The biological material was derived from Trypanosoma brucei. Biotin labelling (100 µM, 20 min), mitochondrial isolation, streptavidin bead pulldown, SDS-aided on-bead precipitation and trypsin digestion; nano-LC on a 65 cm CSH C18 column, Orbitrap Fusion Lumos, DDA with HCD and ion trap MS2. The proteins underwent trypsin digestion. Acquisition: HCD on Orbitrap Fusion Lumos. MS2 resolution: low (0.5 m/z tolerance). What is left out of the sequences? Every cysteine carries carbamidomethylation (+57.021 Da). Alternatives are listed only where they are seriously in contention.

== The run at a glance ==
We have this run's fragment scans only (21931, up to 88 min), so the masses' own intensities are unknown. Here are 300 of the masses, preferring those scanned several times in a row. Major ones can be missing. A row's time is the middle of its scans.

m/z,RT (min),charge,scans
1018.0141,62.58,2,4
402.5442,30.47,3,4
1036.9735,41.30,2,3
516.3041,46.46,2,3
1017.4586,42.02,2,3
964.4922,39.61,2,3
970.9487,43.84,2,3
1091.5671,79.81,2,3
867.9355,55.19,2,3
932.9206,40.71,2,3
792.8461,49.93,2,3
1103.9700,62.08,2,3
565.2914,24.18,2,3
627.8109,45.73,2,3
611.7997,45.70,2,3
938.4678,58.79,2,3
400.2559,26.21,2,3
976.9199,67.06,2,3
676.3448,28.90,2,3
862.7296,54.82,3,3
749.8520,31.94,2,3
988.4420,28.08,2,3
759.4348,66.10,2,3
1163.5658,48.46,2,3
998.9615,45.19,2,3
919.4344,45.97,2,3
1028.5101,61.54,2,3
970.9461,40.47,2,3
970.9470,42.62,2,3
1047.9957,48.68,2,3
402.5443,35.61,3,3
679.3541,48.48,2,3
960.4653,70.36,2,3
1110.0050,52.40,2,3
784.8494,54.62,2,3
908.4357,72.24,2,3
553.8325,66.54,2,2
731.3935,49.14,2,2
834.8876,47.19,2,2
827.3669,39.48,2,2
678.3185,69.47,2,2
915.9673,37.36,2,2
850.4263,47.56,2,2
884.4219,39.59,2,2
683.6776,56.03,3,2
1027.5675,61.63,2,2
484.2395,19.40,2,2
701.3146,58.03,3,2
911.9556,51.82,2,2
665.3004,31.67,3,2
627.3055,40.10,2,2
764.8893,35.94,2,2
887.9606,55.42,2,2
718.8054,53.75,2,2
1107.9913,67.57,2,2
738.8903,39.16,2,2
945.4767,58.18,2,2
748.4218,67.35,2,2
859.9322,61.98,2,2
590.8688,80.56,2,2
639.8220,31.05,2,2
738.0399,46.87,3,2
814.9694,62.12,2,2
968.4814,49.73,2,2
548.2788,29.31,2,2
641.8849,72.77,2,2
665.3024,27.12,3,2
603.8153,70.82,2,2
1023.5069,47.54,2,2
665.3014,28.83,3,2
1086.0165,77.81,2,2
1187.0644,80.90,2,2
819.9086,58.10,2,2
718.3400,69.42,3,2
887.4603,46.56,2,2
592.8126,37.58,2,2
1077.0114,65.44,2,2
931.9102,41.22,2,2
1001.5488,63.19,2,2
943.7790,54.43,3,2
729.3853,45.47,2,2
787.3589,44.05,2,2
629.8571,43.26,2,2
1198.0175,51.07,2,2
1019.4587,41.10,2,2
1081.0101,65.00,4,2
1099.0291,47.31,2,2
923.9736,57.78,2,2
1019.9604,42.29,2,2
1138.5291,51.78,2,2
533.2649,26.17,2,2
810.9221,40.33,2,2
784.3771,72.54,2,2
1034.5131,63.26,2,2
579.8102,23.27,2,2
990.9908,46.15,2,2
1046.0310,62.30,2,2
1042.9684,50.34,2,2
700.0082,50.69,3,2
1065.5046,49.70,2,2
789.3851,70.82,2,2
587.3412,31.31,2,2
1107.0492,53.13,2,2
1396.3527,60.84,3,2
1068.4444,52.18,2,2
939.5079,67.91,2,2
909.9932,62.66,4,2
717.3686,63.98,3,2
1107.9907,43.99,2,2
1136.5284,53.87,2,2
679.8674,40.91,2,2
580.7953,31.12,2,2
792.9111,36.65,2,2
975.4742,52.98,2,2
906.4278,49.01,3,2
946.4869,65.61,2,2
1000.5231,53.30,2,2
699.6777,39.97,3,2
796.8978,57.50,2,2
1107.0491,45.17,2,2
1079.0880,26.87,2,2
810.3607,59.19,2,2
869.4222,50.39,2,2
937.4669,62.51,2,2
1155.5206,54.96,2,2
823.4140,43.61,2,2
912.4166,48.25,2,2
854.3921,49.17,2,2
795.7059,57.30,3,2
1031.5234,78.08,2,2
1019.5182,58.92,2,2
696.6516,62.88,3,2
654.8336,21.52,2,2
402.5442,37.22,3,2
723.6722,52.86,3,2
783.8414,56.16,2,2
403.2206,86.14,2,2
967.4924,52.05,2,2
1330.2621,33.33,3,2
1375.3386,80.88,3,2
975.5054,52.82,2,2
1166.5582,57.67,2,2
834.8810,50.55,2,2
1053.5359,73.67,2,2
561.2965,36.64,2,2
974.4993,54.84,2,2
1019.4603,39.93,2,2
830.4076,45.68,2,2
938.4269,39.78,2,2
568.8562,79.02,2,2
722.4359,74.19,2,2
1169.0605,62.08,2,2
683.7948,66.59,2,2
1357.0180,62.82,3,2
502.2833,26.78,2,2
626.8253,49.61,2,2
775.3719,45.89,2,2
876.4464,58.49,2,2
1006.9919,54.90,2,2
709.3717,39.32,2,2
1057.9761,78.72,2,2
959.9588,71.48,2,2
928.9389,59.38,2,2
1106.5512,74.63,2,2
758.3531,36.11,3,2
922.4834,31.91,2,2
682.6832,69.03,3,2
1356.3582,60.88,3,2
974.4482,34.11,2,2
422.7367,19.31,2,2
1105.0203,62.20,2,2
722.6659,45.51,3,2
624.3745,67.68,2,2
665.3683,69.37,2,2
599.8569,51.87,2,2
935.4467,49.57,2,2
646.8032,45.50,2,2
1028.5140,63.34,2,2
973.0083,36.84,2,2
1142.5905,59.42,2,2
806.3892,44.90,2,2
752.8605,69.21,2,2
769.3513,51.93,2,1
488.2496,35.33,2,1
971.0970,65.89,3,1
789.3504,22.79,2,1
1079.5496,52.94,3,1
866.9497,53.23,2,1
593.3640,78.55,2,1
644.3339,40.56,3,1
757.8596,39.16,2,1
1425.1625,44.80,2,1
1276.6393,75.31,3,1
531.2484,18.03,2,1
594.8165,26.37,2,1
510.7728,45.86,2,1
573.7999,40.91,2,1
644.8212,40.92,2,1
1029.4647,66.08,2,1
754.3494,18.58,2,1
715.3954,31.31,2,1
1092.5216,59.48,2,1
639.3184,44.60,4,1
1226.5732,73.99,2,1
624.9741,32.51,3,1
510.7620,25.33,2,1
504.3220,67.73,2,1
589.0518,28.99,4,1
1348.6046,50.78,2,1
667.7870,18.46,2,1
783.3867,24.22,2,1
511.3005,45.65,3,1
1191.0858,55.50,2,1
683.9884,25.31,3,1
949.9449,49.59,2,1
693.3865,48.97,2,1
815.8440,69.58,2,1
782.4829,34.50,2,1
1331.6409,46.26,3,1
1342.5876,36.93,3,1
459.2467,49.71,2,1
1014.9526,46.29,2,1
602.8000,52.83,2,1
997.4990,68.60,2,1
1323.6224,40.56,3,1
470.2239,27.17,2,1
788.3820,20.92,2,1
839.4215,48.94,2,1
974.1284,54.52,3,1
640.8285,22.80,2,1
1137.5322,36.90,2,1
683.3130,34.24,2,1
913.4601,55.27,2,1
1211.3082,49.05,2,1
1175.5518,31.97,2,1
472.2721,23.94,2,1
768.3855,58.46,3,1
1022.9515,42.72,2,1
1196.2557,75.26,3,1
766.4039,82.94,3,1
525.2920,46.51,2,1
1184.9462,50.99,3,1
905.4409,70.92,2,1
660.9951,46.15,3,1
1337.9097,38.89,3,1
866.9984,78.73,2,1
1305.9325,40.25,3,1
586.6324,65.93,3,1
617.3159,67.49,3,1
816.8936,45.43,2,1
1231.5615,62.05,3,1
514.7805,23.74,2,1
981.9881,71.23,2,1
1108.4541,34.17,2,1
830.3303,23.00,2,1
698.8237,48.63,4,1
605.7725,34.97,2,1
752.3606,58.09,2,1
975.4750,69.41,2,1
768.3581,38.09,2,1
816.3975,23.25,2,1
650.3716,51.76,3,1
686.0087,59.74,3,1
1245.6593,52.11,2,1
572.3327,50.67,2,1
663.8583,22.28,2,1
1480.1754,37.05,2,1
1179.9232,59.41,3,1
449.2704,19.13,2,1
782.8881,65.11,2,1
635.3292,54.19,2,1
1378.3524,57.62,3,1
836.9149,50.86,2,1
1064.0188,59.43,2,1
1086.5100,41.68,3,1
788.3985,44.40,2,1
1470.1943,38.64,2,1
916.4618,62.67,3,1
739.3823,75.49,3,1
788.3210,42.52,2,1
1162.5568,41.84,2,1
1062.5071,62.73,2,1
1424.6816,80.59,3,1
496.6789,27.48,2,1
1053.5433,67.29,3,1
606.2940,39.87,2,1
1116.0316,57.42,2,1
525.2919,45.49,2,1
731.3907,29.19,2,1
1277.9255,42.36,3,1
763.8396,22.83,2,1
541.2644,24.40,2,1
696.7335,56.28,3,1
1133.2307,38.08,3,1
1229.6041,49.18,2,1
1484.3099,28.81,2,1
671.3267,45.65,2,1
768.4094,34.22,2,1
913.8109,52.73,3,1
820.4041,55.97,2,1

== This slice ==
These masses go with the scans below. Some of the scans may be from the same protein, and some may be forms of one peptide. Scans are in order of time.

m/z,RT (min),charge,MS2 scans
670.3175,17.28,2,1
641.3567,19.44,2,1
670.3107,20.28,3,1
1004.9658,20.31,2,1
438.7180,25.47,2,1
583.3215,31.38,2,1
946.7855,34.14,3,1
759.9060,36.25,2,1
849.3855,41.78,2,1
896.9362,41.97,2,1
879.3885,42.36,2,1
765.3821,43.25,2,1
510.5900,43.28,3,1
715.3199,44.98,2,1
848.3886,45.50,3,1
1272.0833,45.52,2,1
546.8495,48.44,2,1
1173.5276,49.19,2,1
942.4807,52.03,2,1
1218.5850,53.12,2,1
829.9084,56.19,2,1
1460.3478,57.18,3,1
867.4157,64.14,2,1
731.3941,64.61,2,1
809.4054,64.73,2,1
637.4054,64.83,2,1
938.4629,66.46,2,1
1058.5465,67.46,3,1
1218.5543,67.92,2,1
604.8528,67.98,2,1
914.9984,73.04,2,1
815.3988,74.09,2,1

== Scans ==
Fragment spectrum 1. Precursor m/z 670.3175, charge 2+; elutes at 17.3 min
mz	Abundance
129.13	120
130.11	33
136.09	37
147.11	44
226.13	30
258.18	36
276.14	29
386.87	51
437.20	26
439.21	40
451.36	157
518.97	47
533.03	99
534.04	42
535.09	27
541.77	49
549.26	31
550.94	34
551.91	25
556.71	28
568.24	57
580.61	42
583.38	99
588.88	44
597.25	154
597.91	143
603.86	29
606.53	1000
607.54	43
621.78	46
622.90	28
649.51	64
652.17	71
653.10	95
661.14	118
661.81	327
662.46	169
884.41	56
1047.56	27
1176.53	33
Labelled peaks:
| m/z | ion |
|---|---|
| 129.13 | a1 or y1-H2O |
| 136.09 | Y immonium |
| 147.11 | y1 |
| 258.18 | y2-H2O |
| 276.14 | y2 |
| 439.21 | y3 |
| 451.36 | b8 2+ |
| 533.03 | b9 2+ |
| 568.24 | y4 |
| 583.38 | y10-H2O 2+ |
| 597.25 | b10 2+ |
| 661.14 | precursor-H2O 2+ |
| 884.41 | b8-NH3 |
| 1047.56 | b9-NH3 |
| 1176.53 | b10-NH3 |
Proposed sequence: RRGEGSEEYEK
Conf.: 99%
Other candidates: none found
Source protein: Uncharacterized protein (Tb09.244.2670, Q38CY1)

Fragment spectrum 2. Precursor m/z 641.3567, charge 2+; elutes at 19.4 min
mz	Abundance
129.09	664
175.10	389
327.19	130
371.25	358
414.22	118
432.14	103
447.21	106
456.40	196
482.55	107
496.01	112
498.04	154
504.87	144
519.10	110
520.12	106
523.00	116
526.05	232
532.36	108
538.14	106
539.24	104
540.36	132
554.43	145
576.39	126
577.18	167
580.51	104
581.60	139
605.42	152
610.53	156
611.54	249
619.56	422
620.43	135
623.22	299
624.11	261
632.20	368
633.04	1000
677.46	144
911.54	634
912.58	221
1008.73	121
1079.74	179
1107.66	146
Labelled peaks:
| m/z | ion |
|---|---|
| 175.10 | y1 |
| 371.25 | b3 |
| 414.22 | y4-H2O |
| 456.40 | y9 2+ |
| 504.87 | b10 2+ |
| 554.43 | b11 2+ |
| 605.42 | b5 |
| 620.43 | y6 |
| 632.20 | precursor-H2O 2+ |
| 677.46 | y7 |
| 911.54 | y9 |
| 912.58 | y9 13C |
| 1008.73 | b10 |
| 1107.66 | b11 |
Proposed sequence: ITRPHGTSGTVR
Conf.: 99%
Other candidates: none found
Source protein: 60S ribosomal protein L35A, putative (Tb04.1H19.150, Q584G9)

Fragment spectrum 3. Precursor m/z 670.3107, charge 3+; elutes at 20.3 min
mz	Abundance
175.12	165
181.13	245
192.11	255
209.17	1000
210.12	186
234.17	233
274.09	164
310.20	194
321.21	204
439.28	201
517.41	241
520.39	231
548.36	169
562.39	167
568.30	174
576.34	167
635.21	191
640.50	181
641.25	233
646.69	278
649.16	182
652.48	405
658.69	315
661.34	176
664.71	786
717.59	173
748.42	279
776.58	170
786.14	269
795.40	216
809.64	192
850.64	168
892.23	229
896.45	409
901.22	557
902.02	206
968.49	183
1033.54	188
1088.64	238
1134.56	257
Labelled peaks:
| m/z | ion |
|---|---|
| 181.13 | a2 |
| 209.17 | b2 |
| 234.17 | y2 |
| 310.20 | b3 |
| 321.21 | y3 |
| 439.28 | b4 |
| 517.41 | y9 2+ |
| 520.39 | y5 |
| 548.36 | a5 or b10-H2O 2+ |
| 576.34 | b5 |
| 664.71 | precursor-H2O 3+ |
| 717.59 | y13 2+ |
| 748.42 | a7 |
| 786.14 | y14 2+ |
| 795.40 | y7 |
| 809.64 | b14 2+ |
| 850.64 | y15 2+ |
| 896.45 | y8 |
| 901.22 | y16 2+ |
| 1033.54 | y9 |
| 1134.56 | y10 |
Proposed sequence: AHTEHSLVTHTCDQASSK
Conf.: 99%
Other candidates: none found
Source protein: Uncharacterized protein (Tb03.25B21.30, Q57XK5)

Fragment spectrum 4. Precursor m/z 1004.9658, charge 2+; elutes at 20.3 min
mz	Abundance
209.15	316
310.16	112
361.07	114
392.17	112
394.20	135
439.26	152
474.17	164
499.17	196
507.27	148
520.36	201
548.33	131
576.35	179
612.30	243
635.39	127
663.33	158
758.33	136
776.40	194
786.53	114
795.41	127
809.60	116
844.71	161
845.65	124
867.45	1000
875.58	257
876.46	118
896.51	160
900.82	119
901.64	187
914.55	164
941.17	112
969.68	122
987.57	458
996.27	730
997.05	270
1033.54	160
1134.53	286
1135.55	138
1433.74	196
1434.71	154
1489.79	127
Same neutral mass as scan 3, at another charge and at about the same time. Recurring here: that scan's b4, b5, b14 2+, y5, y7, y8, y9 and y10.
Labelled peaks:
| m/z | ion |
|---|---|
| 209.15 | b2 |
| 310.16 | b3 |
| 392.17 | y4 |
| 439.26 | b4 |
| 520.36 | y5 |
| 548.33 | a5 |
| 576.35 | b5 |
| 635.39 | y6 |
| 663.33 | b6 |
| 758.33 | b7-H2O |
| 776.40 | b7 |
| 795.41 | y7 |
| 809.60 | b14 2+ |
| 875.58 | b8 |
| 876.46 | b8 13C |
| 896.51 | y8 |
| 969.68 | y17 2+ |
| 996.27 | precursor-H2O 2+ |
| 1033.54 | y9 |
| 1134.53 | y10 |
| 1135.55 | y10 13C |
| 1433.74 | y13 |
| 1434.71 | y13 13C |
| 1489.79 | b13 |
Proposed sequence: AHTEHSLVTHTCDQASSK
Conf.: 99%
Other candidates: none found
Source protein: Uncharacterized protein (Tb03.25B21.30, Q57XK5)

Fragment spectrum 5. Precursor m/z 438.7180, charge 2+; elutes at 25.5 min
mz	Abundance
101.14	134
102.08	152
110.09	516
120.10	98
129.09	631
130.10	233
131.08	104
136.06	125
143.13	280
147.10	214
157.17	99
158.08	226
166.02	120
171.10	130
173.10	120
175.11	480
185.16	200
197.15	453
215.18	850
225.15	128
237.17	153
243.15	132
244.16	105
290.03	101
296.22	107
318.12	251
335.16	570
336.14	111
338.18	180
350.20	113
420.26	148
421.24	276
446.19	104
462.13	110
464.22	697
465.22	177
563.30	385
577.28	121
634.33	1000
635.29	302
Labelled peaks:
| m/z | ion |
|---|---|
| 102.08 | a1 |
| 157.17 | y1-H2O |
| 158.08 | y1-NH3 |
| 175.11 | y1 |
| 215.18 | a2 |
| 225.15 | b2-H2O |
| 243.15 | b2 |
| 296.22 | b3-H2O |
| 318.12 | y2-NH3 |
| 335.16 | y2 |
| 446.19 | y3-H2O |
| 464.22 | y3 |
| 465.22 | y3 13C |
| 563.30 | y4 |
| 634.33 | y5 |
| 635.29 | y5 13C |
Proposed sequence: EIAVECR
Conf.: 99%
Other candidates: none found
Source protein: Uncharacterized protein (Tb03.25B21.30, Q57XK5)

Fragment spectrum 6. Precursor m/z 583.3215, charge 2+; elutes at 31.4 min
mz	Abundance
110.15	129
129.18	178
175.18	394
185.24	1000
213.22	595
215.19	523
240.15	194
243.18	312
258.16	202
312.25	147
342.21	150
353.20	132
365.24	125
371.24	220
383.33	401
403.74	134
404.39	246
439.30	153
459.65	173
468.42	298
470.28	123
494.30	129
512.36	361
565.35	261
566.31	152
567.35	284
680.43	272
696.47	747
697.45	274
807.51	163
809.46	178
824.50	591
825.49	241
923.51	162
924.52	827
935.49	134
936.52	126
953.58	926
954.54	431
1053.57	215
Labelled peaks:
| m/z | ion |
|---|---|
| 110.15 | H immonium |
| 175.18 | y1 |
| 185.24 | a2 |
| 213.22 | b2 |
| 312.25 | y2 |
| 342.21 | b3 |
| 365.24 | y3-H2O |
| 383.33 | y3 |
| 468.42 | y8-H2O 2+ |
| 470.28 | b4 |
| 494.30 | y4-H2O |
| 512.36 | y4 |
| 565.35 | y5-H2O or b5-H2O |
| 696.47 | y6 |
| 697.45 | y6 13C |
| 807.51 | y7-NH3 |
| 824.50 | y7 |
| 825.49 | y7 13C |
| 935.49 | y8-H2O |
| 953.58 | y8 |
| 954.54 | y8 13C |
Proposed sequence: VLEQLAEAHR
Conf.: 99%
Other candidates: none found
Source protein: Uncharacterized protein (Tb03.25B21.30, Q57XK5)

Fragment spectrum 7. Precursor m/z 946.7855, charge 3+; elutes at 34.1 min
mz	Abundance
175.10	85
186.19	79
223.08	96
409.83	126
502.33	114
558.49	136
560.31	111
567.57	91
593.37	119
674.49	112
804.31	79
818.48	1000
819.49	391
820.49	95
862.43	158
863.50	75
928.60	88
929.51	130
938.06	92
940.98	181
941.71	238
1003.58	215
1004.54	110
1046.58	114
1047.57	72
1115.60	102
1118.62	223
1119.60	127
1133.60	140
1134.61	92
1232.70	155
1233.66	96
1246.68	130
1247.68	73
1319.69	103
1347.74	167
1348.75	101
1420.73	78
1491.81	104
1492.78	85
Labelled peaks:
| m/z | ion |
|---|---|
| 175.10 | y1 |
| 409.83 | y7 2+ |
| 502.33 | y9 2+ |
| 567.57 | b11 2+ |
| 593.37 | b5 |
| 674.49 | y12 2+ or b20 3+ |
| 804.31 | y15 2+ |
| 818.48 | y7 |
| 819.49 | y7 13C |
| 862.43 | b8 |
| 863.50 | b8 13C |
| 928.60 | y8-H2O |
| 929.51 | y8-NH3 |
| 938.06 | b19-H2O 2+ |
| 940.98 | precursor-H2O 3+ |
| 1003.58 | y9 |
| 1004.54 | y9 13C |
| 1046.58 | b10 or y20 2+ |
| 1115.60 | b11-H2O |
| 1118.62 | y10 |
| 1119.60 | y10 13C |
| 1133.60 | b11 |
| 1134.61 | b11 13C |
| 1232.70 | b12 |
| 1233.66 | b12 13C |
| 1246.68 | y11 |
| 1247.68 | y11 13C |
| 1319.69 | b13 |
| 1347.74 | y12 |
| 1348.75 | y12 13C |
| 1420.73 | b14 |
| 1491.81 | b15 |
| 1492.78 | b15 13C |
Proposed sequence: SYGERPGDIASVSTATQDGKPTMQGER
Conf.: 99%
Other candidates: none found
Source protein: Uncharacterized protein (Tb09.244.2670, Q38CY1)

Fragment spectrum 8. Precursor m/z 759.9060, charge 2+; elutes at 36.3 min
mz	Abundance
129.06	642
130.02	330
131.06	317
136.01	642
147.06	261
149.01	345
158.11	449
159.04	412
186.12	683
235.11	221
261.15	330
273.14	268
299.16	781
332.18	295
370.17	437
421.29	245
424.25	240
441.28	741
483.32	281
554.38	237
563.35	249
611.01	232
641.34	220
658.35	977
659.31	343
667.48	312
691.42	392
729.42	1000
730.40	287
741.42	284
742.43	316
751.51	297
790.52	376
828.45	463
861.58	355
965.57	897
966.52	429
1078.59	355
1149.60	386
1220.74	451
Labelled peaks:
| m/z | ion |
|---|---|
| 129.06 | y1-H2O |
| 147.06 | y1 |
| 158.11 | a2 |
| 186.12 | b2 |
| 261.15 | y2 |
| 299.16 | b3 |
| 332.18 | y3 |
| 370.17 | b4 |
| 424.25 | b5-NH3 |
| 441.28 | b5 |
| 483.32 | y9 2+ |
| 554.38 | b6 |
| 611.01 | y12 2+ |
| 641.34 | y6-NH3 |
| 658.35 | y6 |
| 659.31 | y6 13C |
| 667.48 | y13 2+ |
| 691.42 | b7 |
| 729.42 | y7 |
| 730.40 | y7 13C |
| 790.52 | b8 |
| 828.45 | y8 |
| 861.58 | b9 |
| 965.57 | y9 |
| 966.52 | y9 13C |
| 1078.59 | y10 |
| 1149.60 | y11 |
| 1220.74 | y12 |
Proposed sequence: NALAAIHVAPNDANK
Conf.: 99%
Other candidates: none found
Source protein: RESC1/2 CYTH-like domain-containing protein (28H13.250, Q586X1)

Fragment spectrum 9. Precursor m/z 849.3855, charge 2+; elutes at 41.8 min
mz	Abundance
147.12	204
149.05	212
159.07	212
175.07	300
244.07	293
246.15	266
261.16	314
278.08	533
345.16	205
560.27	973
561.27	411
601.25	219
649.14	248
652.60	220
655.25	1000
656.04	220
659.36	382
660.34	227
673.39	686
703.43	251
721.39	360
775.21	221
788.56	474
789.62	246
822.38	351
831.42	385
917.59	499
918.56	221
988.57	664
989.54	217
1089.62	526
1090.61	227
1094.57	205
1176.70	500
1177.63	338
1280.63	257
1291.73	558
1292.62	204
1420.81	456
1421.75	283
Labelled peaks:
| m/z | ion |
|---|---|
| 175.07 | y1 |
| 261.16 | b2-NH3 |
| 278.08 | b2 |
| 345.16 | y3 |
| 560.27 | y5 |
| 561.27 | y5 13C |
| 673.39 | y6 |
| 788.56 | y7 |
| 789.62 | y7 13C |
| 917.59 | y8 |
| 918.56 | y8 13C |
| 988.57 | y9 |
| 989.54 | y9 13C |
| 1089.62 | y10 |
| 1090.61 | y10 13C |
| 1176.70 | y11 |
| 1177.63 | y11 13C |
| 1291.73 | y12 |
| 1292.62 | y12 13C |
| 1420.81 | y13 |
| 1421.75 | y13 13C |
Proposed sequence: YNEDSTAEDISQGLR
Conf.: 99%
Other candidates: none found
Source protein: Acyltransferase, putative (Tb03.48K5.450, Q582Q3)

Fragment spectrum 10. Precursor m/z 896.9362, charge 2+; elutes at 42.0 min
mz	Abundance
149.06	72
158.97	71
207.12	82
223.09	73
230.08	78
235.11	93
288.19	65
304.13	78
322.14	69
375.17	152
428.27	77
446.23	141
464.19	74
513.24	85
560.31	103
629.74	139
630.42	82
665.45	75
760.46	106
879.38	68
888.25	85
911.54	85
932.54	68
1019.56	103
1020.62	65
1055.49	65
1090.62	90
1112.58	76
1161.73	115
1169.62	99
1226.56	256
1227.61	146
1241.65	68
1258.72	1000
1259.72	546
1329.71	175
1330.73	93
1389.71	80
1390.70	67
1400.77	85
Labelled peaks:
| m/z | ion |
|---|---|
| 207.12 | a2 |
| 235.11 | b2 |
| 304.13 | b3-H2O |
| 322.14 | b3 |
| 375.17 | b4-H2O |
| 446.23 | b5-H2O |
| 464.19 | b5 |
| 629.74 | y12 2+ |
| 665.45 | y13 2+ |
| 760.46 | y6 |
| 888.25 | precursor-H2O 2+ |
| 932.54 | y8 |
| 1019.56 | y9 |
| 1020.62 | y9 13C |
| 1090.62 | y10 |
| 1161.73 | y11 |
| 1241.65 | y12-NH3 |
| 1258.72 | y12 |
| 1259.72 | y12 13C |
| 1329.71 | y13 |
| 1330.73 | y13 13C |
| 1400.77 | y14 |
Proposed sequence: SFSAAAPAASGDFSHITR
Conf.: 99%
Other candidates: none found
Source protein: RESC1/2 CYTH-like domain-containing protein (28H13.250, Q586X1)

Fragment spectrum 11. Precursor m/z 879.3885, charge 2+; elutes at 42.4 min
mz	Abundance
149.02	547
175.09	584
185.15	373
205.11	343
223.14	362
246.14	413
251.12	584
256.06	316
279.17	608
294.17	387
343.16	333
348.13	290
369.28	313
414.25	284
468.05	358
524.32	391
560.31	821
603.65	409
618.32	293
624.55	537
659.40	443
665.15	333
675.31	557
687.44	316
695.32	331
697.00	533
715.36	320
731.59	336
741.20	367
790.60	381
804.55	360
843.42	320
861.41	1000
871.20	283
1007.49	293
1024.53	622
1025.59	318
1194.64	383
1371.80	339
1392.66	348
Labelled peaks:
| m/z | ion |
|---|---|
| 251.12 | a2 |
| 279.17 | b2 |
| 294.17 | y2 |
| 348.13 | b3-H2O |
| 675.31 | y5 |
| 697.00 | y12 2+ |
| 861.41 | y7 |
| 871.20 | precursor-NH3 2+ |
| 1007.49 | y8-NH3 |
| 1024.53 | y8 |
| 1025.59 | y8 13C |
| 1194.64 | y10 |
| 1392.66 | y12 |
Proposed sequence: DYSPTGIYADHEDFK
Conf.: 99%
Other candidates: none found
Source protein: Uncharacterized protein (Tb09.244.2670, Q38CY1)

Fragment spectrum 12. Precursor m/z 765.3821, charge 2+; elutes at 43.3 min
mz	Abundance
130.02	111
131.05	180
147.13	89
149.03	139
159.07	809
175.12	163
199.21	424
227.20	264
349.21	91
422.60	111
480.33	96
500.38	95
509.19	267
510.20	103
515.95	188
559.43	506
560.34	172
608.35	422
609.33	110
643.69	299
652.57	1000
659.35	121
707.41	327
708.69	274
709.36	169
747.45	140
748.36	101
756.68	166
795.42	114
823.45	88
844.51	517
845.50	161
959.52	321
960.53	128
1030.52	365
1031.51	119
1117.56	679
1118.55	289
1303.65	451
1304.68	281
Labelled peaks:
| m/z | ion |
|---|---|
| 159.07 | W immonium |
| 175.12 | y1 |
| 199.21 | a2 |
| 227.20 | b2 |
| 349.21 | y3 |
| 480.33 | y8 2+ |
| 500.38 | b4 |
| 509.19 | y4 |
| 510.20 | y4 13C |
| 515.95 | y9 2+ |
| 559.43 | y10 2+ |
| 608.35 | y5 |
| 609.33 | y5 13C |
| 652.57 | y11 2+ |
| 707.41 | y6 |
| 756.68 | precursor-H2O 2+ |
| 823.45 | b7 |
| 844.51 | y7 |
| 845.50 | y7 13C |
| 959.52 | y8 |
| 960.53 | y8 13C |
| 1030.52 | y9 |
| 1031.51 | y9 13C |
| 1117.56 | y10 |
| 1118.55 | y10 13C |
| 1303.65 | y11 |
| 1304.68 | y11 13C |
Proposed sequence: LLWSADHVVCSSR
Conf.: 99%
Other candidates: none found
Source protein: Uncharacterized protein (Tb03.25B21.30, Q57XK5)

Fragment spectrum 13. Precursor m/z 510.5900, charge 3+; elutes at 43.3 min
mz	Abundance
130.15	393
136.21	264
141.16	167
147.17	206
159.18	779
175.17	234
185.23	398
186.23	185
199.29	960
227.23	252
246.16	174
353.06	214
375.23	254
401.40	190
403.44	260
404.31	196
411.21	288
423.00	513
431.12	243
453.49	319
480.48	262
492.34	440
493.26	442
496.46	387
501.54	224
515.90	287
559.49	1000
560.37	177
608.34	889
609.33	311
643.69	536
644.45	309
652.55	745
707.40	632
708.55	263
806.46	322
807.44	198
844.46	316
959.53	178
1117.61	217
Same neutral mass as scan 12, in a different charge state and at about the same time. The peaks in common include scan 12's y6, y7, y8, y8 2+, y9 2+, y10, y10 2+ and y11 2+.
Labelled peaks:
| m/z | ion |
|---|---|
| 159.18 | W immonium |
| 175.17 | y1 |
| 199.29 | a2 |
| 227.23 | b2 |
| 403.44 | b7-H2O 2+ |
| 423.00 | y7 2+ |
| 480.48 | y8 2+ |
| 515.90 | y9 2+ |
| 559.49 | y10 2+ |
| 608.34 | y5 |
| 609.33 | y5 13C |
| 652.55 | y11 2+ |
| 707.40 | y6 |
| 708.55 | y6 13C |
| 844.46 | y7 |
| 959.53 | y8 |
| 1117.61 | y10 |
Proposed sequence: LLWSADHVVCSSR
Conf.: 99%
Other candidates: none found
Source protein: Uncharacterized protein (Tb03.25B21.30, Q57XK5)

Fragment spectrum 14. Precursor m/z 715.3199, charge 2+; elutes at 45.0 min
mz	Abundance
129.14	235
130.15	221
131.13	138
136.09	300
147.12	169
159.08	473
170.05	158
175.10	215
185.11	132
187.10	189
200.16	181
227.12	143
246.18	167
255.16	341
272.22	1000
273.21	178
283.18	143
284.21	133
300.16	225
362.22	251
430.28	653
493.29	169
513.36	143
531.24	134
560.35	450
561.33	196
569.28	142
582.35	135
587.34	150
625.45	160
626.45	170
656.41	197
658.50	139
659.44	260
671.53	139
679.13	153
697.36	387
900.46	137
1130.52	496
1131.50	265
Labelled peaks:
| m/z | ion |
|---|---|
| 129.14 | y1-H2O |
| 136.09 | Y immonium |
| 147.12 | y1 |
| 272.22 | a2 |
| 283.18 | b2-NH3 |
| 300.16 | b2 |
| 362.22 | y3 |
| 493.29 | y4 |
| 656.41 | y5 |
| 659.44 | b5 |
| 900.46 | y7 |
| 1130.52 | y9 |
| 1131.50 | y9 13C |
Proposed sequence: WITEEDYMTNK
Conf.: 99%
Other candidates: none found
Source protein: Uncharacterized protein (Tb09.244.2670, Q38CY1)

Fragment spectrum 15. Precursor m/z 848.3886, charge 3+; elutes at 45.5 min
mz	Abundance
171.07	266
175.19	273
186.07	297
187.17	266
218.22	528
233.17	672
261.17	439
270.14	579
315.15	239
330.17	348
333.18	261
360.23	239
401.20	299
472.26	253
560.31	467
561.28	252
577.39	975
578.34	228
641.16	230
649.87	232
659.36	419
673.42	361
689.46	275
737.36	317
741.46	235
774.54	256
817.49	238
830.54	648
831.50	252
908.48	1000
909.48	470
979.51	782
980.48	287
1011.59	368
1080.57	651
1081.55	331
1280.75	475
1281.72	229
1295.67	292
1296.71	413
Labelled peaks:
| m/z | ion |
|---|---|
| 218.22 | y2 |
| 233.17 | a2 |
| 261.17 | b2 |
| 315.15 | y3-H2O |
| 333.18 | y3 |
| 360.23 | b7 2+ or y6-H2O 2+ |
| 560.31 | y5-NH3 |
| 577.39 | y5 |
| 578.34 | y5 13C |
| 659.36 | b14-H2O 2+ |
| 737.36 | y6 |
| 908.48 | y8 |
| 909.48 | y8 13C |
| 979.51 | y9 |
| 980.48 | y9 13C |
| 1080.57 | y10 |
| 1081.55 | y10 13C |
| 1295.67 | y12 |
Proposed sequence: LFEGQGSGLGQSSSQTAGNCPFDAK
Conf.: 90%
Other candidates: none found
Source protein: Uncharacterized protein (Tb03.25B21.30, Q57XK5)

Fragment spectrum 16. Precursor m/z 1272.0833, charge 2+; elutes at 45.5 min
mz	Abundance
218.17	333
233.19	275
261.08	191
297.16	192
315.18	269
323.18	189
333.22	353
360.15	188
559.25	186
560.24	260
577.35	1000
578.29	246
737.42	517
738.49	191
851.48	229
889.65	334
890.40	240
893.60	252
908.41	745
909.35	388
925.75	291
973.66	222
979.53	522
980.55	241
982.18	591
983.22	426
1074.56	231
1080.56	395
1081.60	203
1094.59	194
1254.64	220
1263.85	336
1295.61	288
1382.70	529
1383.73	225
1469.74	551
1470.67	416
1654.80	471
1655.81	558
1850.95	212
Same neutral mass as scan 15, at another charge and at about the same time. Shared peaks include that scan's y2, y3, y5, y6, y8, y9, y10 and y12.
Labelled peaks:
| m/z | ion |
|---|---|
| 218.17 | y2 |
| 233.19 | a2 |
| 261.08 | b2 |
| 315.18 | y3-H2O |
| 333.22 | y3 |
| 577.35 | y5 |
| 578.29 | y5 13C |
| 737.42 | y6 |
| 738.49 | y6 13C |
| 851.48 | y7 |
| 889.65 | b9 |
| 908.41 | y8 |
| 909.35 | y8 13C |
| 979.53 | y9 |
| 980.55 | y9 13C |
| 1074.56 | b11 |
| 1080.56 | y10 |
| 1081.60 | y10 13C |
| 1295.61 | y12 |
| 1382.70 | y13 |
| 1383.73 | y13 13C |
| 1469.74 | y14 |
| 1470.67 | y14 13C |
| 1654.80 | y16 |
| 1655.81 | y16 13C |
Proposed sequence: LFEGQGSGLGQSSSQTAGNCPFDAK
Conf.: 99%
Other candidates: none found
Source protein: Uncharacterized protein (Tb03.25B21.30, Q57XK5)

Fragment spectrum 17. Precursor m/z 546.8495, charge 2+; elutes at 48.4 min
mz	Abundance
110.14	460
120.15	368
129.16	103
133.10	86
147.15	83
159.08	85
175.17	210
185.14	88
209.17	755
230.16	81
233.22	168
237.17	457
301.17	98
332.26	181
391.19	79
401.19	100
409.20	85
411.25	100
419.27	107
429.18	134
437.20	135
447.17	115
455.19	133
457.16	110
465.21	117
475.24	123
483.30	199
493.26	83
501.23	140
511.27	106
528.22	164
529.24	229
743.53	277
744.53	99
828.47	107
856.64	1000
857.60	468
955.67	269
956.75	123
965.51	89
Labelled peaks:
| m/z | ion |
|---|---|
| 175.17 | y1 |
| 209.17 | a2 |
| 237.17 | b2 |
| 332.26 | b3-H2O |
| 401.19 | y3 |
| 743.53 | y7 |
| 744.53 | y7 13C |
| 856.64 | y8 |
| 857.60 | y8 13C |
| 955.67 | y9 |
| 956.75 | y9 13C |
Proposed sequence: HVLGATLLLR
Conf.: 99%
Other candidates: none found
Source protein: Uncharacterized protein (Tb03.25B21.30, Q57XK5)

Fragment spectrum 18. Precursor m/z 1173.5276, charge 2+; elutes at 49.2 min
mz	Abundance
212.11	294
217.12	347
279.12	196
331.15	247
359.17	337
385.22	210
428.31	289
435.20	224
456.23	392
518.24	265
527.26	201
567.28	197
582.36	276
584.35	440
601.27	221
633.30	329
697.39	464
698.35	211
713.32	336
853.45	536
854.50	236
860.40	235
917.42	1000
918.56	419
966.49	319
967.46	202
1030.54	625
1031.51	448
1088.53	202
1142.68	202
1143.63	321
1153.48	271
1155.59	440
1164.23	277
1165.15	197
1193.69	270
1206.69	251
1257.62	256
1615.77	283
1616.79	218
Labelled peaks:
| m/z | ion |
|---|---|
| 212.11 | b3 |
| 217.12 | y2-NH3 |
| 331.15 | a4 |
| 359.17 | b4 |
| 435.20 | y4 |
| 456.23 | b5-NH3 |
| 582.36 | y5 |
| 584.35 | b6-NH3 |
| 601.27 | b6 |
| 697.39 | y6 |
| 698.35 | y6 13C |
| 713.32 | b7-NH3 |
| 860.40 | y7 |
| 917.42 | y8 |
| 918.56 | y8 13C |
| 1030.54 | y9 |
| 1031.51 | y9 13C |
| 1088.53 | b10 |
| 1143.63 | y10 |
| 1164.23 | precursor-H2O 2+ |
| 1257.62 | y11 |
| 1615.77 | y14 |
| 1616.79 | y14 13C |
Proposed sequence: GGPFNQETQENILGYDM(ox)NSSK with an M+1 precursor
Conf.: 99%
Other candidates: none found
Source protein: Uncharacterized protein (Tb09.244.2670, Q38CY1)

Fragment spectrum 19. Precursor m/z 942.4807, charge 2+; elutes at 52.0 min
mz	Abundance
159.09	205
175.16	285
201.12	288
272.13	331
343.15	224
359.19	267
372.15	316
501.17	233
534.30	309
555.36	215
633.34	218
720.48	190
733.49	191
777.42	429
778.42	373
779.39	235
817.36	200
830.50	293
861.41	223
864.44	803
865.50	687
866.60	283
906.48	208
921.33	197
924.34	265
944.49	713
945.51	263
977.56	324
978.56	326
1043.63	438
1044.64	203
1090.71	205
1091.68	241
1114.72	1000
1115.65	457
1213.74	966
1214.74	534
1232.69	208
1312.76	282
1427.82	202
Labelled peaks:
| m/z | ion |
|---|---|
| 175.16 | y1 |
| 201.12 | b2 |
| 272.13 | b3 |
| 343.15 | b4 |
| 359.19 | y3 |
| 555.36 | b6-NH3 |
| 830.50 | y8 |
| 944.49 | y9 |
| 945.51 | y9 13C |
| 1043.63 | y10 |
| 1044.64 | y10 13C |
| 1114.72 | y11 |
| 1115.65 | y11 13C |
| 1213.74 | y12 |
| 1214.74 | y12 13C |
| 1312.76 | y13 |
| 1427.82 | y14 |
Proposed sequence: AEAANDVVAVNGGLEDALR
Conf.: 99%
Other candidates: none found
Source protein: Bifunctional dihydrofolate reductase-thymidylate synthase (Q27783)

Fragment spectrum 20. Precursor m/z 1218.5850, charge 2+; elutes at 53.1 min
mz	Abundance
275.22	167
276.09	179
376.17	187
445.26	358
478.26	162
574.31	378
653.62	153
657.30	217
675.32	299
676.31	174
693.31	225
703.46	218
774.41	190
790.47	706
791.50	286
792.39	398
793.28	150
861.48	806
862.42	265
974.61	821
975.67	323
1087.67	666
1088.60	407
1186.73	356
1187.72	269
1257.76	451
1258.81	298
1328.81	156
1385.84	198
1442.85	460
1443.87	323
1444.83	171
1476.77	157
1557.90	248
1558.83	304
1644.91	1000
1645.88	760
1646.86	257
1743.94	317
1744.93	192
Labelled peaks:
| m/z | ion |
|---|---|
| 275.22 | y2 |
| 445.26 | y4 |
| 478.26 | b4 |
| 574.31 | y5 |
| 675.32 | b6-H2O |
| 693.31 | b6 |
| 703.46 | y6 |
| 774.41 | b7-H2O |
| 790.47 | y7 |
| 791.50 | y7 13C |
| 792.39 | b7 |
| 793.28 | b7 13C |
| 861.48 | y8 |
| 974.61 | y9 |
| 975.67 | y9 13C |
| 1087.67 | y10 |
| 1088.60 | y10 13C |
| 1186.73 | y11 |
| 1187.72 | y11 13C |
| 1257.76 | y12 |
| 1258.81 | y12 13C |
| 1328.81 | y13 |
| 1385.84 | y14 |
| 1442.85 | y15 |
| 1443.87 | y15 13C |
| 1557.90 | y16 |
| 1644.91 | y17 |
| 1645.88 | y17 13C |
| 1646.86 | b17 |
| 1743.94 | y18 |
| 1744.93 | y18 13C |
Proposed sequence: TTDCSQVSDGGAAVILASEEGLQK
Conf.: 99%
Other candidates: none found
Source protein: propanoyl-CoA C-acyltransferase (Tb08.26A17.500, Q57XD5)

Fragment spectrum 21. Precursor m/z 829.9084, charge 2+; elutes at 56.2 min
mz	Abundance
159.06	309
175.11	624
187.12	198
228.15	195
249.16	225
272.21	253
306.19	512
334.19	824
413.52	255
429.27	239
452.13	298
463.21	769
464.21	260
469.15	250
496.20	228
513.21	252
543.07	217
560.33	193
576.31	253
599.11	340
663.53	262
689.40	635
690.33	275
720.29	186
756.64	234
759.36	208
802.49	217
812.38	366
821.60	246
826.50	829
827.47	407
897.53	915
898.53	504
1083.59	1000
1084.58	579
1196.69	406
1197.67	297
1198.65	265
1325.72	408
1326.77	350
Labelled peaks:
| m/z | ion |
|---|---|
| 159.06 | W immonium |
| 175.11 | y1 |
| 306.19 | a2 |
| 334.19 | b2 |
| 463.21 | b3 |
| 464.21 | b3 13C |
| 576.31 | b4 |
| 599.11 | y10 2+ |
| 663.53 | y11 2+ |
| 689.40 | y6 |
| 690.33 | y6 13C |
| 756.64 | y12 2+ |
| 826.50 | y7 |
| 827.47 | y7 13C |
| 897.53 | y8 |
| 898.53 | y8 13C |
| 1083.59 | y9 |
| 1084.58 | y9 13C |
| 1196.69 | y10 |
| 1197.67 | y10 13C |
| 1325.72 | y11 |
| 1326.77 | y11 13C |
Proposed sequence: FWELWAHGNELTR
Conf.: 99%
Other candidates: none found
Source protein: Uncharacterized protein (Tb03.25B21.30, Q57XK5)

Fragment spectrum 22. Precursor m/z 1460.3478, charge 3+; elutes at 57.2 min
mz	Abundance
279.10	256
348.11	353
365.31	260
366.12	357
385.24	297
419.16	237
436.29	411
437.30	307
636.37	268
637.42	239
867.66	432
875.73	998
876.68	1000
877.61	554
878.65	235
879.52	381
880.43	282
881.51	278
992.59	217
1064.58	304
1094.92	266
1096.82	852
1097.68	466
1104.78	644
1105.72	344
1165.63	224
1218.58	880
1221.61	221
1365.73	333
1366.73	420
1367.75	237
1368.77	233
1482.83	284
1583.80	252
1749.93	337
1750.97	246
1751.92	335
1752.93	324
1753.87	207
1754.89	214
Labelled peaks: no assignments
Proposed sequence: no confident match

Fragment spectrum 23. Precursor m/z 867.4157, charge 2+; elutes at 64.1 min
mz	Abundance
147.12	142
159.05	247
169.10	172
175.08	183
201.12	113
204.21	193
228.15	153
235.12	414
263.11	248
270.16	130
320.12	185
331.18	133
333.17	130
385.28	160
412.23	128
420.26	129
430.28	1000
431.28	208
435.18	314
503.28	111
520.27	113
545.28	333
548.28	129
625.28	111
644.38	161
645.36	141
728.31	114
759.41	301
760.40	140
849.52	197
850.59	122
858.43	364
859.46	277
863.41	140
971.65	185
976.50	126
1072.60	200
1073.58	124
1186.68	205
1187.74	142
Labelled peaks:
| m/z | ion |
|---|---|
| 147.12 | y1 |
| 204.21 | y2 |
| 235.12 | a2 |
| 263.11 | b2 |
| 320.12 | b3 |
| 333.17 | y3 |
| 412.23 | y4-H2O |
| 430.28 | y4 |
| 431.28 | y4 13C |
| 435.18 | b4 |
| 520.27 | a5 |
| 545.28 | y5 |
| 548.28 | b5 |
| 644.38 | y6 |
| 759.41 | y7 |
| 760.40 | y7 13C |
| 971.65 | y9 |
| 1072.60 | y10 |
| 1073.58 | y10 13C |
| 1186.68 | y11 |
| 1187.74 | y11 13C |
Proposed sequence: DFGDLNTLVDVDPEGK
Conf.: 99%
Other candidates: none found
Source protein: Arginine kinase (Tb09.160.4560, Q38EV2)

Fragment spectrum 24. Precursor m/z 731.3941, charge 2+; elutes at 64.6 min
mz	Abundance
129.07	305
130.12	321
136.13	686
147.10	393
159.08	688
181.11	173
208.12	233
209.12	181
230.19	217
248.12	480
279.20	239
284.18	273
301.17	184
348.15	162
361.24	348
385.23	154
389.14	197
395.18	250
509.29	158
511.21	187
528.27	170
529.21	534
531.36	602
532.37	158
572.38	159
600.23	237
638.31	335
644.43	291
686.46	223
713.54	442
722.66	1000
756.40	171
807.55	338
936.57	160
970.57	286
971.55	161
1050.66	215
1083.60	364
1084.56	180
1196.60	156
Labelled peaks:
| m/z | ion |
|---|---|
| 129.07 | y1-H2O |
| 130.12 | y1-NH3 |
| 136.13 | Y immonium |
| 147.10 | y1 |
| 159.08 | W immonium |
| 208.12 | b2-H2O |
| 230.19 | y2-H2O |
| 248.12 | y2 |
| 361.24 | y3 |
| 395.18 | b3-NH3 |
| 509.29 | b4-NH3 |
| 531.36 | y5 |
| 532.37 | y5 13C |
| 638.31 | b5-NH3 |
| 644.43 | y6 |
| 722.66 | precursor-H2O 2+ |
| 807.55 | y7 |
| 936.57 | y8 |
| 1050.66 | y9 |
| 1083.60 | b9-H2O |
| 1084.56 | b9-H2O 13C |
| 1196.60 | b10-H2O |
Proposed sequence: QPWNEYIGLLTK
Conf.: 99%
Other candidates: none found
Source protein: Mitochondrial ribosomal protein S18 (Tb10.6k15.3900, Q38AS2)

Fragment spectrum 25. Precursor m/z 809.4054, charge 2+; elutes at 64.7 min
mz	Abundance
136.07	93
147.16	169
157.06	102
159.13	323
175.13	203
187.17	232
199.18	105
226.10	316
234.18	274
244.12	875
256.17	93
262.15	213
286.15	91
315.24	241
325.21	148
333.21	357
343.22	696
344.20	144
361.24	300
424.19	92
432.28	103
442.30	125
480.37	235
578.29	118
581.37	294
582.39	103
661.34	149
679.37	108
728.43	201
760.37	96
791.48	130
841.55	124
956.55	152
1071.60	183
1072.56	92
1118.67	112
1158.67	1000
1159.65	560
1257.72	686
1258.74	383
Labelled peaks:
| m/z | ion |
|---|---|
| 147.16 | y1 or a2 |
| 157.06 | b2-H2O |
| 175.13 | b2 |
| 234.18 | y2 or a3 |
| 244.12 | b3-H2O |
| 262.15 | b3 |
| 315.24 | y3-H2O |
| 333.21 | y3 |
| 343.22 | b4-H2O |
| 361.24 | b4 |
| 432.28 | a5 |
| 442.30 | b5-H2O |
| 480.37 | y4 |
| 581.37 | y5 |
| 582.39 | y5 13C |
| 728.43 | y6 |
| 841.55 | y7 |
| 956.55 | y8 |
| 1071.60 | y9 |
| 1072.56 | y9 13C |
| 1158.67 | y10 |
| 1159.65 | y10 13C |
| 1257.72 | y11 |
| 1258.74 | y11 13C |
Proposed sequence: SSSVVSDDLFTFVSK
Conf.: 99%
Other candidates: none found
Source protein: Uncharacterized protein (Tb03.25B21.30, Q57XK5)

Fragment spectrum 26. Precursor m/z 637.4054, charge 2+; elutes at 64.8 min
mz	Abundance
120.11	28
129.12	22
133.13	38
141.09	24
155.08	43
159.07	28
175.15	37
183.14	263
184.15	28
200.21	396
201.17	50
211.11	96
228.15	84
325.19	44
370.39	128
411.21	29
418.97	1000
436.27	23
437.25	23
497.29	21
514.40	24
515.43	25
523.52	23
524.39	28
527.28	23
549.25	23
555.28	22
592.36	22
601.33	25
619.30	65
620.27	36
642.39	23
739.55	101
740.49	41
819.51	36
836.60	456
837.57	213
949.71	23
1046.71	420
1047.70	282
Labelled peaks:
| m/z | ion |
|---|---|
| 175.15 | y1 |
| 200.21 | a2 |
| 211.11 | b2-NH3 |
| 228.15 | b2 |
| 325.19 | b3 |
| 370.39 | y6 2+ |
| 418.97 | y7 2+ |
| 497.29 | y4-NH3 |
| 514.40 | y4 |
| 642.39 | y5 |
| 739.55 | y6 |
| 740.49 | y6 13C |
| 819.51 | y7-NH3 |
| 836.60 | y7 |
| 837.57 | y7 13C |
| 949.71 | y8 |
| 1046.71 | y9 |
| 1047.70 | y9 13C |
Proposed sequence: NIPIPPQLLLR
Conf.: 99%
Other candidates: none found
Source protein: Uncharacterized protein (Tb03.25B21.30, Q57XK5)

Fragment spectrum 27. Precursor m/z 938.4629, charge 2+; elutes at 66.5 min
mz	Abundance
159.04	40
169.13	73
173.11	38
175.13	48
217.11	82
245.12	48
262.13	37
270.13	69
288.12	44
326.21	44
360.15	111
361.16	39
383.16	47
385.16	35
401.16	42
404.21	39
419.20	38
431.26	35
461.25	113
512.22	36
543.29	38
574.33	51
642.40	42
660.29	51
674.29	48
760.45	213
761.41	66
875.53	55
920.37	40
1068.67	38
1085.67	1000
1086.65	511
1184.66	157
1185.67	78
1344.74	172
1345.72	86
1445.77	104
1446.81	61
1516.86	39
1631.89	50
Labelled peaks:
| m/z | ion |
|---|---|
| 159.04 | W immonium |
| 175.13 | y1 |
| 217.11 | a2 |
| 245.12 | b2 |
| 360.15 | b3 |
| 361.16 | b3 13C |
| 404.21 | y3 |
| 431.26 | b4 |
| 461.25 | y4 |
| 543.29 | y9 2+ |
| 574.33 | y5 |
| 674.29 | b6-H2O |
| 760.45 | y6 |
| 761.41 | y6 13C |
| 875.53 | y7 |
| 1068.67 | y9-NH3 |
| 1085.67 | y9 |
| 1086.65 | y9 13C |
| 1184.66 | y10 |
| 1185.67 | y10 13C |
| 1344.74 | y11 |
| 1345.72 | y11 13C |
| 1445.77 | y12 |
| 1446.81 | y12 13C |
| 1516.86 | y13 |
| 1631.89 | y14 |
Proposed sequence: LMDATCVPLDWIGQTR
Conf.: 99%
Other candidates: none found
Source protein: Uncharacterized protein (Tb09.244.2670, Q38CY1)

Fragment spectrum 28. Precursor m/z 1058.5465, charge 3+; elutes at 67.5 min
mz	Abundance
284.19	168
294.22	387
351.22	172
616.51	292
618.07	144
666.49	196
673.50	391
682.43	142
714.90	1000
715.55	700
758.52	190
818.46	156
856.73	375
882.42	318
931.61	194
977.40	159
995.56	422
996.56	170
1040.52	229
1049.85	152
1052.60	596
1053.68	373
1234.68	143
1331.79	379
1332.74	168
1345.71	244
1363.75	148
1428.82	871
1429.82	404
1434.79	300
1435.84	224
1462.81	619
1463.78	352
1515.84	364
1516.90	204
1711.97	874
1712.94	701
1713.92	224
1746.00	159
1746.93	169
Labelled peaks:
| m/z | ion |
|---|---|
| 616.51 | y6 |
| 618.07 | y12 2+ |
| 666.49 | y13 2+ |
| 682.43 | b12 2+ |
| 714.90 | y14 2+ |
| 758.52 | y15 2+ |
| 818.46 | y8 |
| 856.73 | y17 2+ |
| 882.42 | b7 |
| 931.61 | y9 |
| 995.56 | b8 |
| 996.56 | b8 13C |
| 1052.60 | b9 |
| 1053.68 | b9 13C |
| 1234.68 | y12 |
| 1331.79 | y13 |
| 1332.74 | y13 13C |
| 1345.71 | b12-H2O |
| 1363.75 | b12 |
| 1428.82 | y14 |
| 1429.82 | y14 13C |
| 1434.79 | a13 |
| 1462.81 | b13 |
| 1463.78 | b13 13C |
| 1515.84 | y15 |
| 1516.90 | y15 13C |
| 1711.97 | y17 |
| 1712.94 | y17 13C |
| 1746.00 | b16 |
| 1746.93 | b16 13C |
Proposed sequence: SFNRFDDLGPLTVPVSPPTSDLSDAGITVR
Conf.: 90%
Other candidates: none found
Source protein: Uncharacterized protein (Tb03.25B21.30, Q57XK5)

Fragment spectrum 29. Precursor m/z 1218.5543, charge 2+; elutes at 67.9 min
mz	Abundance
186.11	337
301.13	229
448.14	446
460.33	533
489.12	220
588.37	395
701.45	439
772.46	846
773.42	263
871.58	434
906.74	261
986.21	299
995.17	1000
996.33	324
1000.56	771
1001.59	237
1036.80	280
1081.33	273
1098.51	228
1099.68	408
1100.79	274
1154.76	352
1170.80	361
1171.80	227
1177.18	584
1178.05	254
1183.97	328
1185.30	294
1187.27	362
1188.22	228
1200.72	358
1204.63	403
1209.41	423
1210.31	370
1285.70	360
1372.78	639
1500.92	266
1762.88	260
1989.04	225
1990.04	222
Labelled peaks:
| m/z | ion |
|---|---|
| 186.11 | b2 |
| 301.13 | b3 |
| 448.14 | b4 |
| 460.33 | y4 |
| 588.37 | y5 |
| 701.45 | y6 |
| 772.46 | y7 |
| 773.42 | y7 13C |
| 871.58 | y8 |
| 986.21 | y18-H2O 2+ |
| 995.17 | y18 2+ |
| 1000.56 | y9 |
| 1001.59 | y9 13C |
| 1099.68 | y10 |
| 1100.79 | y10 13C |
| 1170.80 | y11 |
| 1171.80 | y11 13C |
| 1209.41 | precursor-H2O 2+ |
| 1285.70 | y12 |
| 1372.78 | y13 |
| 1500.92 | y14 |
| 1762.88 | y16 |
| 1989.04 | y18 |
| 1990.04 | y18 13C |
Proposed sequence: NADM(ox)PEDM(ox)QSDAVEVALQALEK
Conf.: 99%
Other candidates: none found
Source protein: Dynein light chain (Tb11.0845, Q4FKD8)

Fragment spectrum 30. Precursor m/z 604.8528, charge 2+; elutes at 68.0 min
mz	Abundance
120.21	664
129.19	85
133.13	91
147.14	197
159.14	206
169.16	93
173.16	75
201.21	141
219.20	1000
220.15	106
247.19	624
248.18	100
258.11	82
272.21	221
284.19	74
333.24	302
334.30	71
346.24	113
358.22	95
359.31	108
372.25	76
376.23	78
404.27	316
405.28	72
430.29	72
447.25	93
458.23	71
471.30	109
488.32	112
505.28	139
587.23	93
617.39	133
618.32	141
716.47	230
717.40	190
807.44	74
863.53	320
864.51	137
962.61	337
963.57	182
Labelled peaks:
| m/z | ion |
|---|---|
| 129.19 | y1-H2O |
| 147.14 | y1 |
| 219.20 | a2 |
| 247.19 | b2 |
| 346.24 | b3 |
| 359.31 | y3 |
| 471.30 | y4-NH3 |
| 488.32 | y4 |
| 617.39 | y5 |
| 716.47 | y6 |
| 863.53 | y7 |
| 864.51 | y7 13C |
| 962.61 | y8 |
| 963.57 | b8 |
Proposed sequence: FVVFVEELVK
Conf.: 99%
Other candidates: none found
Source protein: Uncharacterized protein (Tb03.25B21.30, Q57XK5)

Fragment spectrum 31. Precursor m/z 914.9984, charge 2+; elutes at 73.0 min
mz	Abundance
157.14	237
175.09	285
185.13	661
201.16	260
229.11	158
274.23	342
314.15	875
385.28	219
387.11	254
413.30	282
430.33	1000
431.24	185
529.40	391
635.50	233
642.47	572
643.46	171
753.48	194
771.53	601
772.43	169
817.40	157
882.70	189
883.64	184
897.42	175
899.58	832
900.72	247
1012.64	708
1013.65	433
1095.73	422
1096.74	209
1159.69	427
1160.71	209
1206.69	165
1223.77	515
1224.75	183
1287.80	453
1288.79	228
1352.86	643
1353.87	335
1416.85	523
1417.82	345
Labelled peaks:
| m/z | ion |
|---|---|
| 157.14 | a2 or y1-H2O |
| 175.09 | y1 |
| 185.13 | b2 |
| 274.23 | y2 |
| 314.15 | b3 |
| 385.28 | a4 |
| 413.30 | b4 |
| 430.33 | y4 |
| 431.24 | y4 13C |
| 529.40 | y5 |
| 635.50 | y11-H2O 2+ |
| 642.47 | y6 |
| 643.46 | y6 13C |
| 753.48 | y7-H2O |
| 771.53 | y7 |
| 772.43 | y7 13C |
| 817.40 | b7 |
| 899.58 | y8 |
| 900.72 | y8 13C |
| 1012.64 | y9 |
| 1013.65 | y9 13C |
| 1159.69 | y10 |
| 1160.71 | y10 13C |
| 1287.80 | y11 |
| 1288.79 | y11 13C |
| 1416.85 | y12 |
| 1417.82 | y12 13C |
Proposed sequence: LAEVEQM(ox)LQELVGVVR
Conf.: 99%
Other candidates: none found
Source protein: Uncharacterized protein (Tb03.25B21.30, Q57XK5)

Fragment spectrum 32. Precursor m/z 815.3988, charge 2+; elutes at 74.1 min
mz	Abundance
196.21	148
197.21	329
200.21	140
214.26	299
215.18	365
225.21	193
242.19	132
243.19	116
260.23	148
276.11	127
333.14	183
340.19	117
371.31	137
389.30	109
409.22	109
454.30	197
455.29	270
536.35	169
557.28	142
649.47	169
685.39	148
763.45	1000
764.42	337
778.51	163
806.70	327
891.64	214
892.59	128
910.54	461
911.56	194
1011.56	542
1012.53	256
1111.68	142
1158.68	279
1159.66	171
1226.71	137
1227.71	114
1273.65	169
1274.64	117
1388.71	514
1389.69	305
Labelled peaks:
| m/z | ion |
|---|---|
| 214.26 | a2 |
| 225.21 | b2-NH3 |
| 242.19 | b2 |
| 340.19 | b3-NH3 |
| 454.30 | b4-H2O |
| 455.29 | b4-NH3 |
| 763.45 | y6 |
| 764.42 | y6 13C |
| 806.70 | precursor-H2O 2+ |
| 910.54 | y7 |
| 911.56 | y7 13C |
| 1011.56 | y8 |
| 1012.53 | y8 13C |
| 1158.68 | y9 |
| 1159.66 | y9 13C |
| 1273.65 | y10 |
| 1274.64 | y10 13C |
| 1388.71 | y11 |
| 1389.69 | y11 13C |
Proposed sequence: QLDDFTFPCLFAR
Conf.: 90%
Other candidates: ELCDGYLELFELK with an M+1 precursor (5%)
Different peptides fit this precursor.
Source protein: propanoyl-CoA C-acyltransferase (Tb08.26A17.500, Q57XD5)

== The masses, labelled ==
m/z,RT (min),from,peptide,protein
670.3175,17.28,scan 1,RRGEGSEEYEK,Uncharacterized protein (Q38CY1)
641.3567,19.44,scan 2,ITRPHGTSGTVR,Tb04.1H19.150
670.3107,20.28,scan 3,AHTEHSLVTHTCDQASSK,Tb03.25B21.30
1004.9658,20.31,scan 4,AHTEHSLVTHTCDQASSK,Tb03.25B21.30
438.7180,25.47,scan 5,EIAVECR,Tb03.25B21.30
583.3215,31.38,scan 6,VLEQLAEAHR,Tb03.25B21.30
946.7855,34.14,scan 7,SYGERPGDIASVSTATQDGKPTMQGER,Uncharacterized protein (Q38CY1)
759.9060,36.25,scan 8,NALAAIHVAPNDANK,28H13.250
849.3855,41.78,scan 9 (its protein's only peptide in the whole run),YNEDSTAEDISQGLR,Tb03.48K5.450 (rests on one peptide)
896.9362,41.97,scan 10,SFSAAAPAASGDFSHITR,28H13.250
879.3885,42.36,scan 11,DYSPTGIYADHEDFK,Uncharacterized protein (Q38CY1)
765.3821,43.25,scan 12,LLWSADHVVCSSR,Tb03.25B21.30
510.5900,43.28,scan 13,LLWSADHVVCSSR,Tb03.25B21.30
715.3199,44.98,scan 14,WITEEDYMTNK,Uncharacterized protein (Q38CY1)
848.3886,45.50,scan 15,LFEGQGSGLGQSSSQTAGNCPFDAK,Tb03.25B21.30
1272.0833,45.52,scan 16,LFEGQGSGLGQSSSQTAGNCPFDAK,Tb03.25B21.30
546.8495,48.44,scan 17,HVLGATLLLR,Tb03.25B21.30
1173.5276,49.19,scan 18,GGPFNQETQENILGYDM(ox)NSSK with an M+1 precursor,Uncharacterized protein (Q38CY1)
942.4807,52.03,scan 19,AEAANDVVAVNGGLEDALR,Bifunctional dihydrofolate reductase-thymidylate synthase (Q27783)
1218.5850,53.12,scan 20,TTDCSQVSDGGAAVILASEEGLQK,Tb08.26A17.500
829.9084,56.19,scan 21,FWELWAHGNELTR,Tb03.25B21.30
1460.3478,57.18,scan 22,unassigned,-
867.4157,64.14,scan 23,DFGDLNTLVDVDPEGK,Arginine kinase (Q38EV2)
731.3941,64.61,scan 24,QPWNEYIGLLTK,Mitochondrial ribosomal protein S18 (Q38AS2)
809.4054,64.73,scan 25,SSSVVSDDLFTFVSK,Tb03.25B21.30
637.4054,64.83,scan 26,NIPIPPQLLLR,Tb03.25B21.30
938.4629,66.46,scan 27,LMDATCVPLDWIGQTR,Uncharacterized protein (Q38CY1)
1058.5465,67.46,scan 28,SFNRFDDLGPLTVPVSPPTSDLSDAGITVR,Tb03.25B21.30
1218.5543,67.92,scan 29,NADM(ox)PEDM(ox)QSDAVEVALQALEK,Dynein light chain (Q4FKD8)
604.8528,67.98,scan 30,FVVFVEELVK,Tb03.25B21.30
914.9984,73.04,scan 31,LAEVEQM(ox)LQELVGVVR,Tb03.25B21.30
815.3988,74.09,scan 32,QLDDFTFPCLFAR,Tb08.26A17.500

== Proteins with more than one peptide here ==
- Scans 1, 7, 11, 14, 18 and 27: 6 peptides of Uncharacterized protein (Tb09.244.2670, Q38CY1). These scans cover residues 20-35, 286-296, 329-339, 344-391 and 393-407 of its 535 residues.
- Scans 3, 4, 5, 6, 12, 13, 15, 16, 17, 21, 25, 26, 28, 30 and 31: 12 peptides of Uncharacterized protein (Tb03.25B21.30, Q57XK5). These scans cover residues 23-52, 124-139, 289-298, 346-352, 477-501, 630-639, 651-665, 1004-1021, 1034-1044, 1074-1083, 1106-1118 and 1126-1138 of its 1163 residues.
- Scans 8 and 10: 2 peptides of RESC1/2 CYTH-like domain-containing protein (28H13.250, Q586X1). These scans cover residues 34-51 and 204-218 of its 492 residues.
- Scans 20 and 32: 2 peptides of propanoyl-CoA C-acyltransferase (Tb08.26A17.500, Q57XD5). These scans cover residues 173-185 and 252-275 of its 438 residues.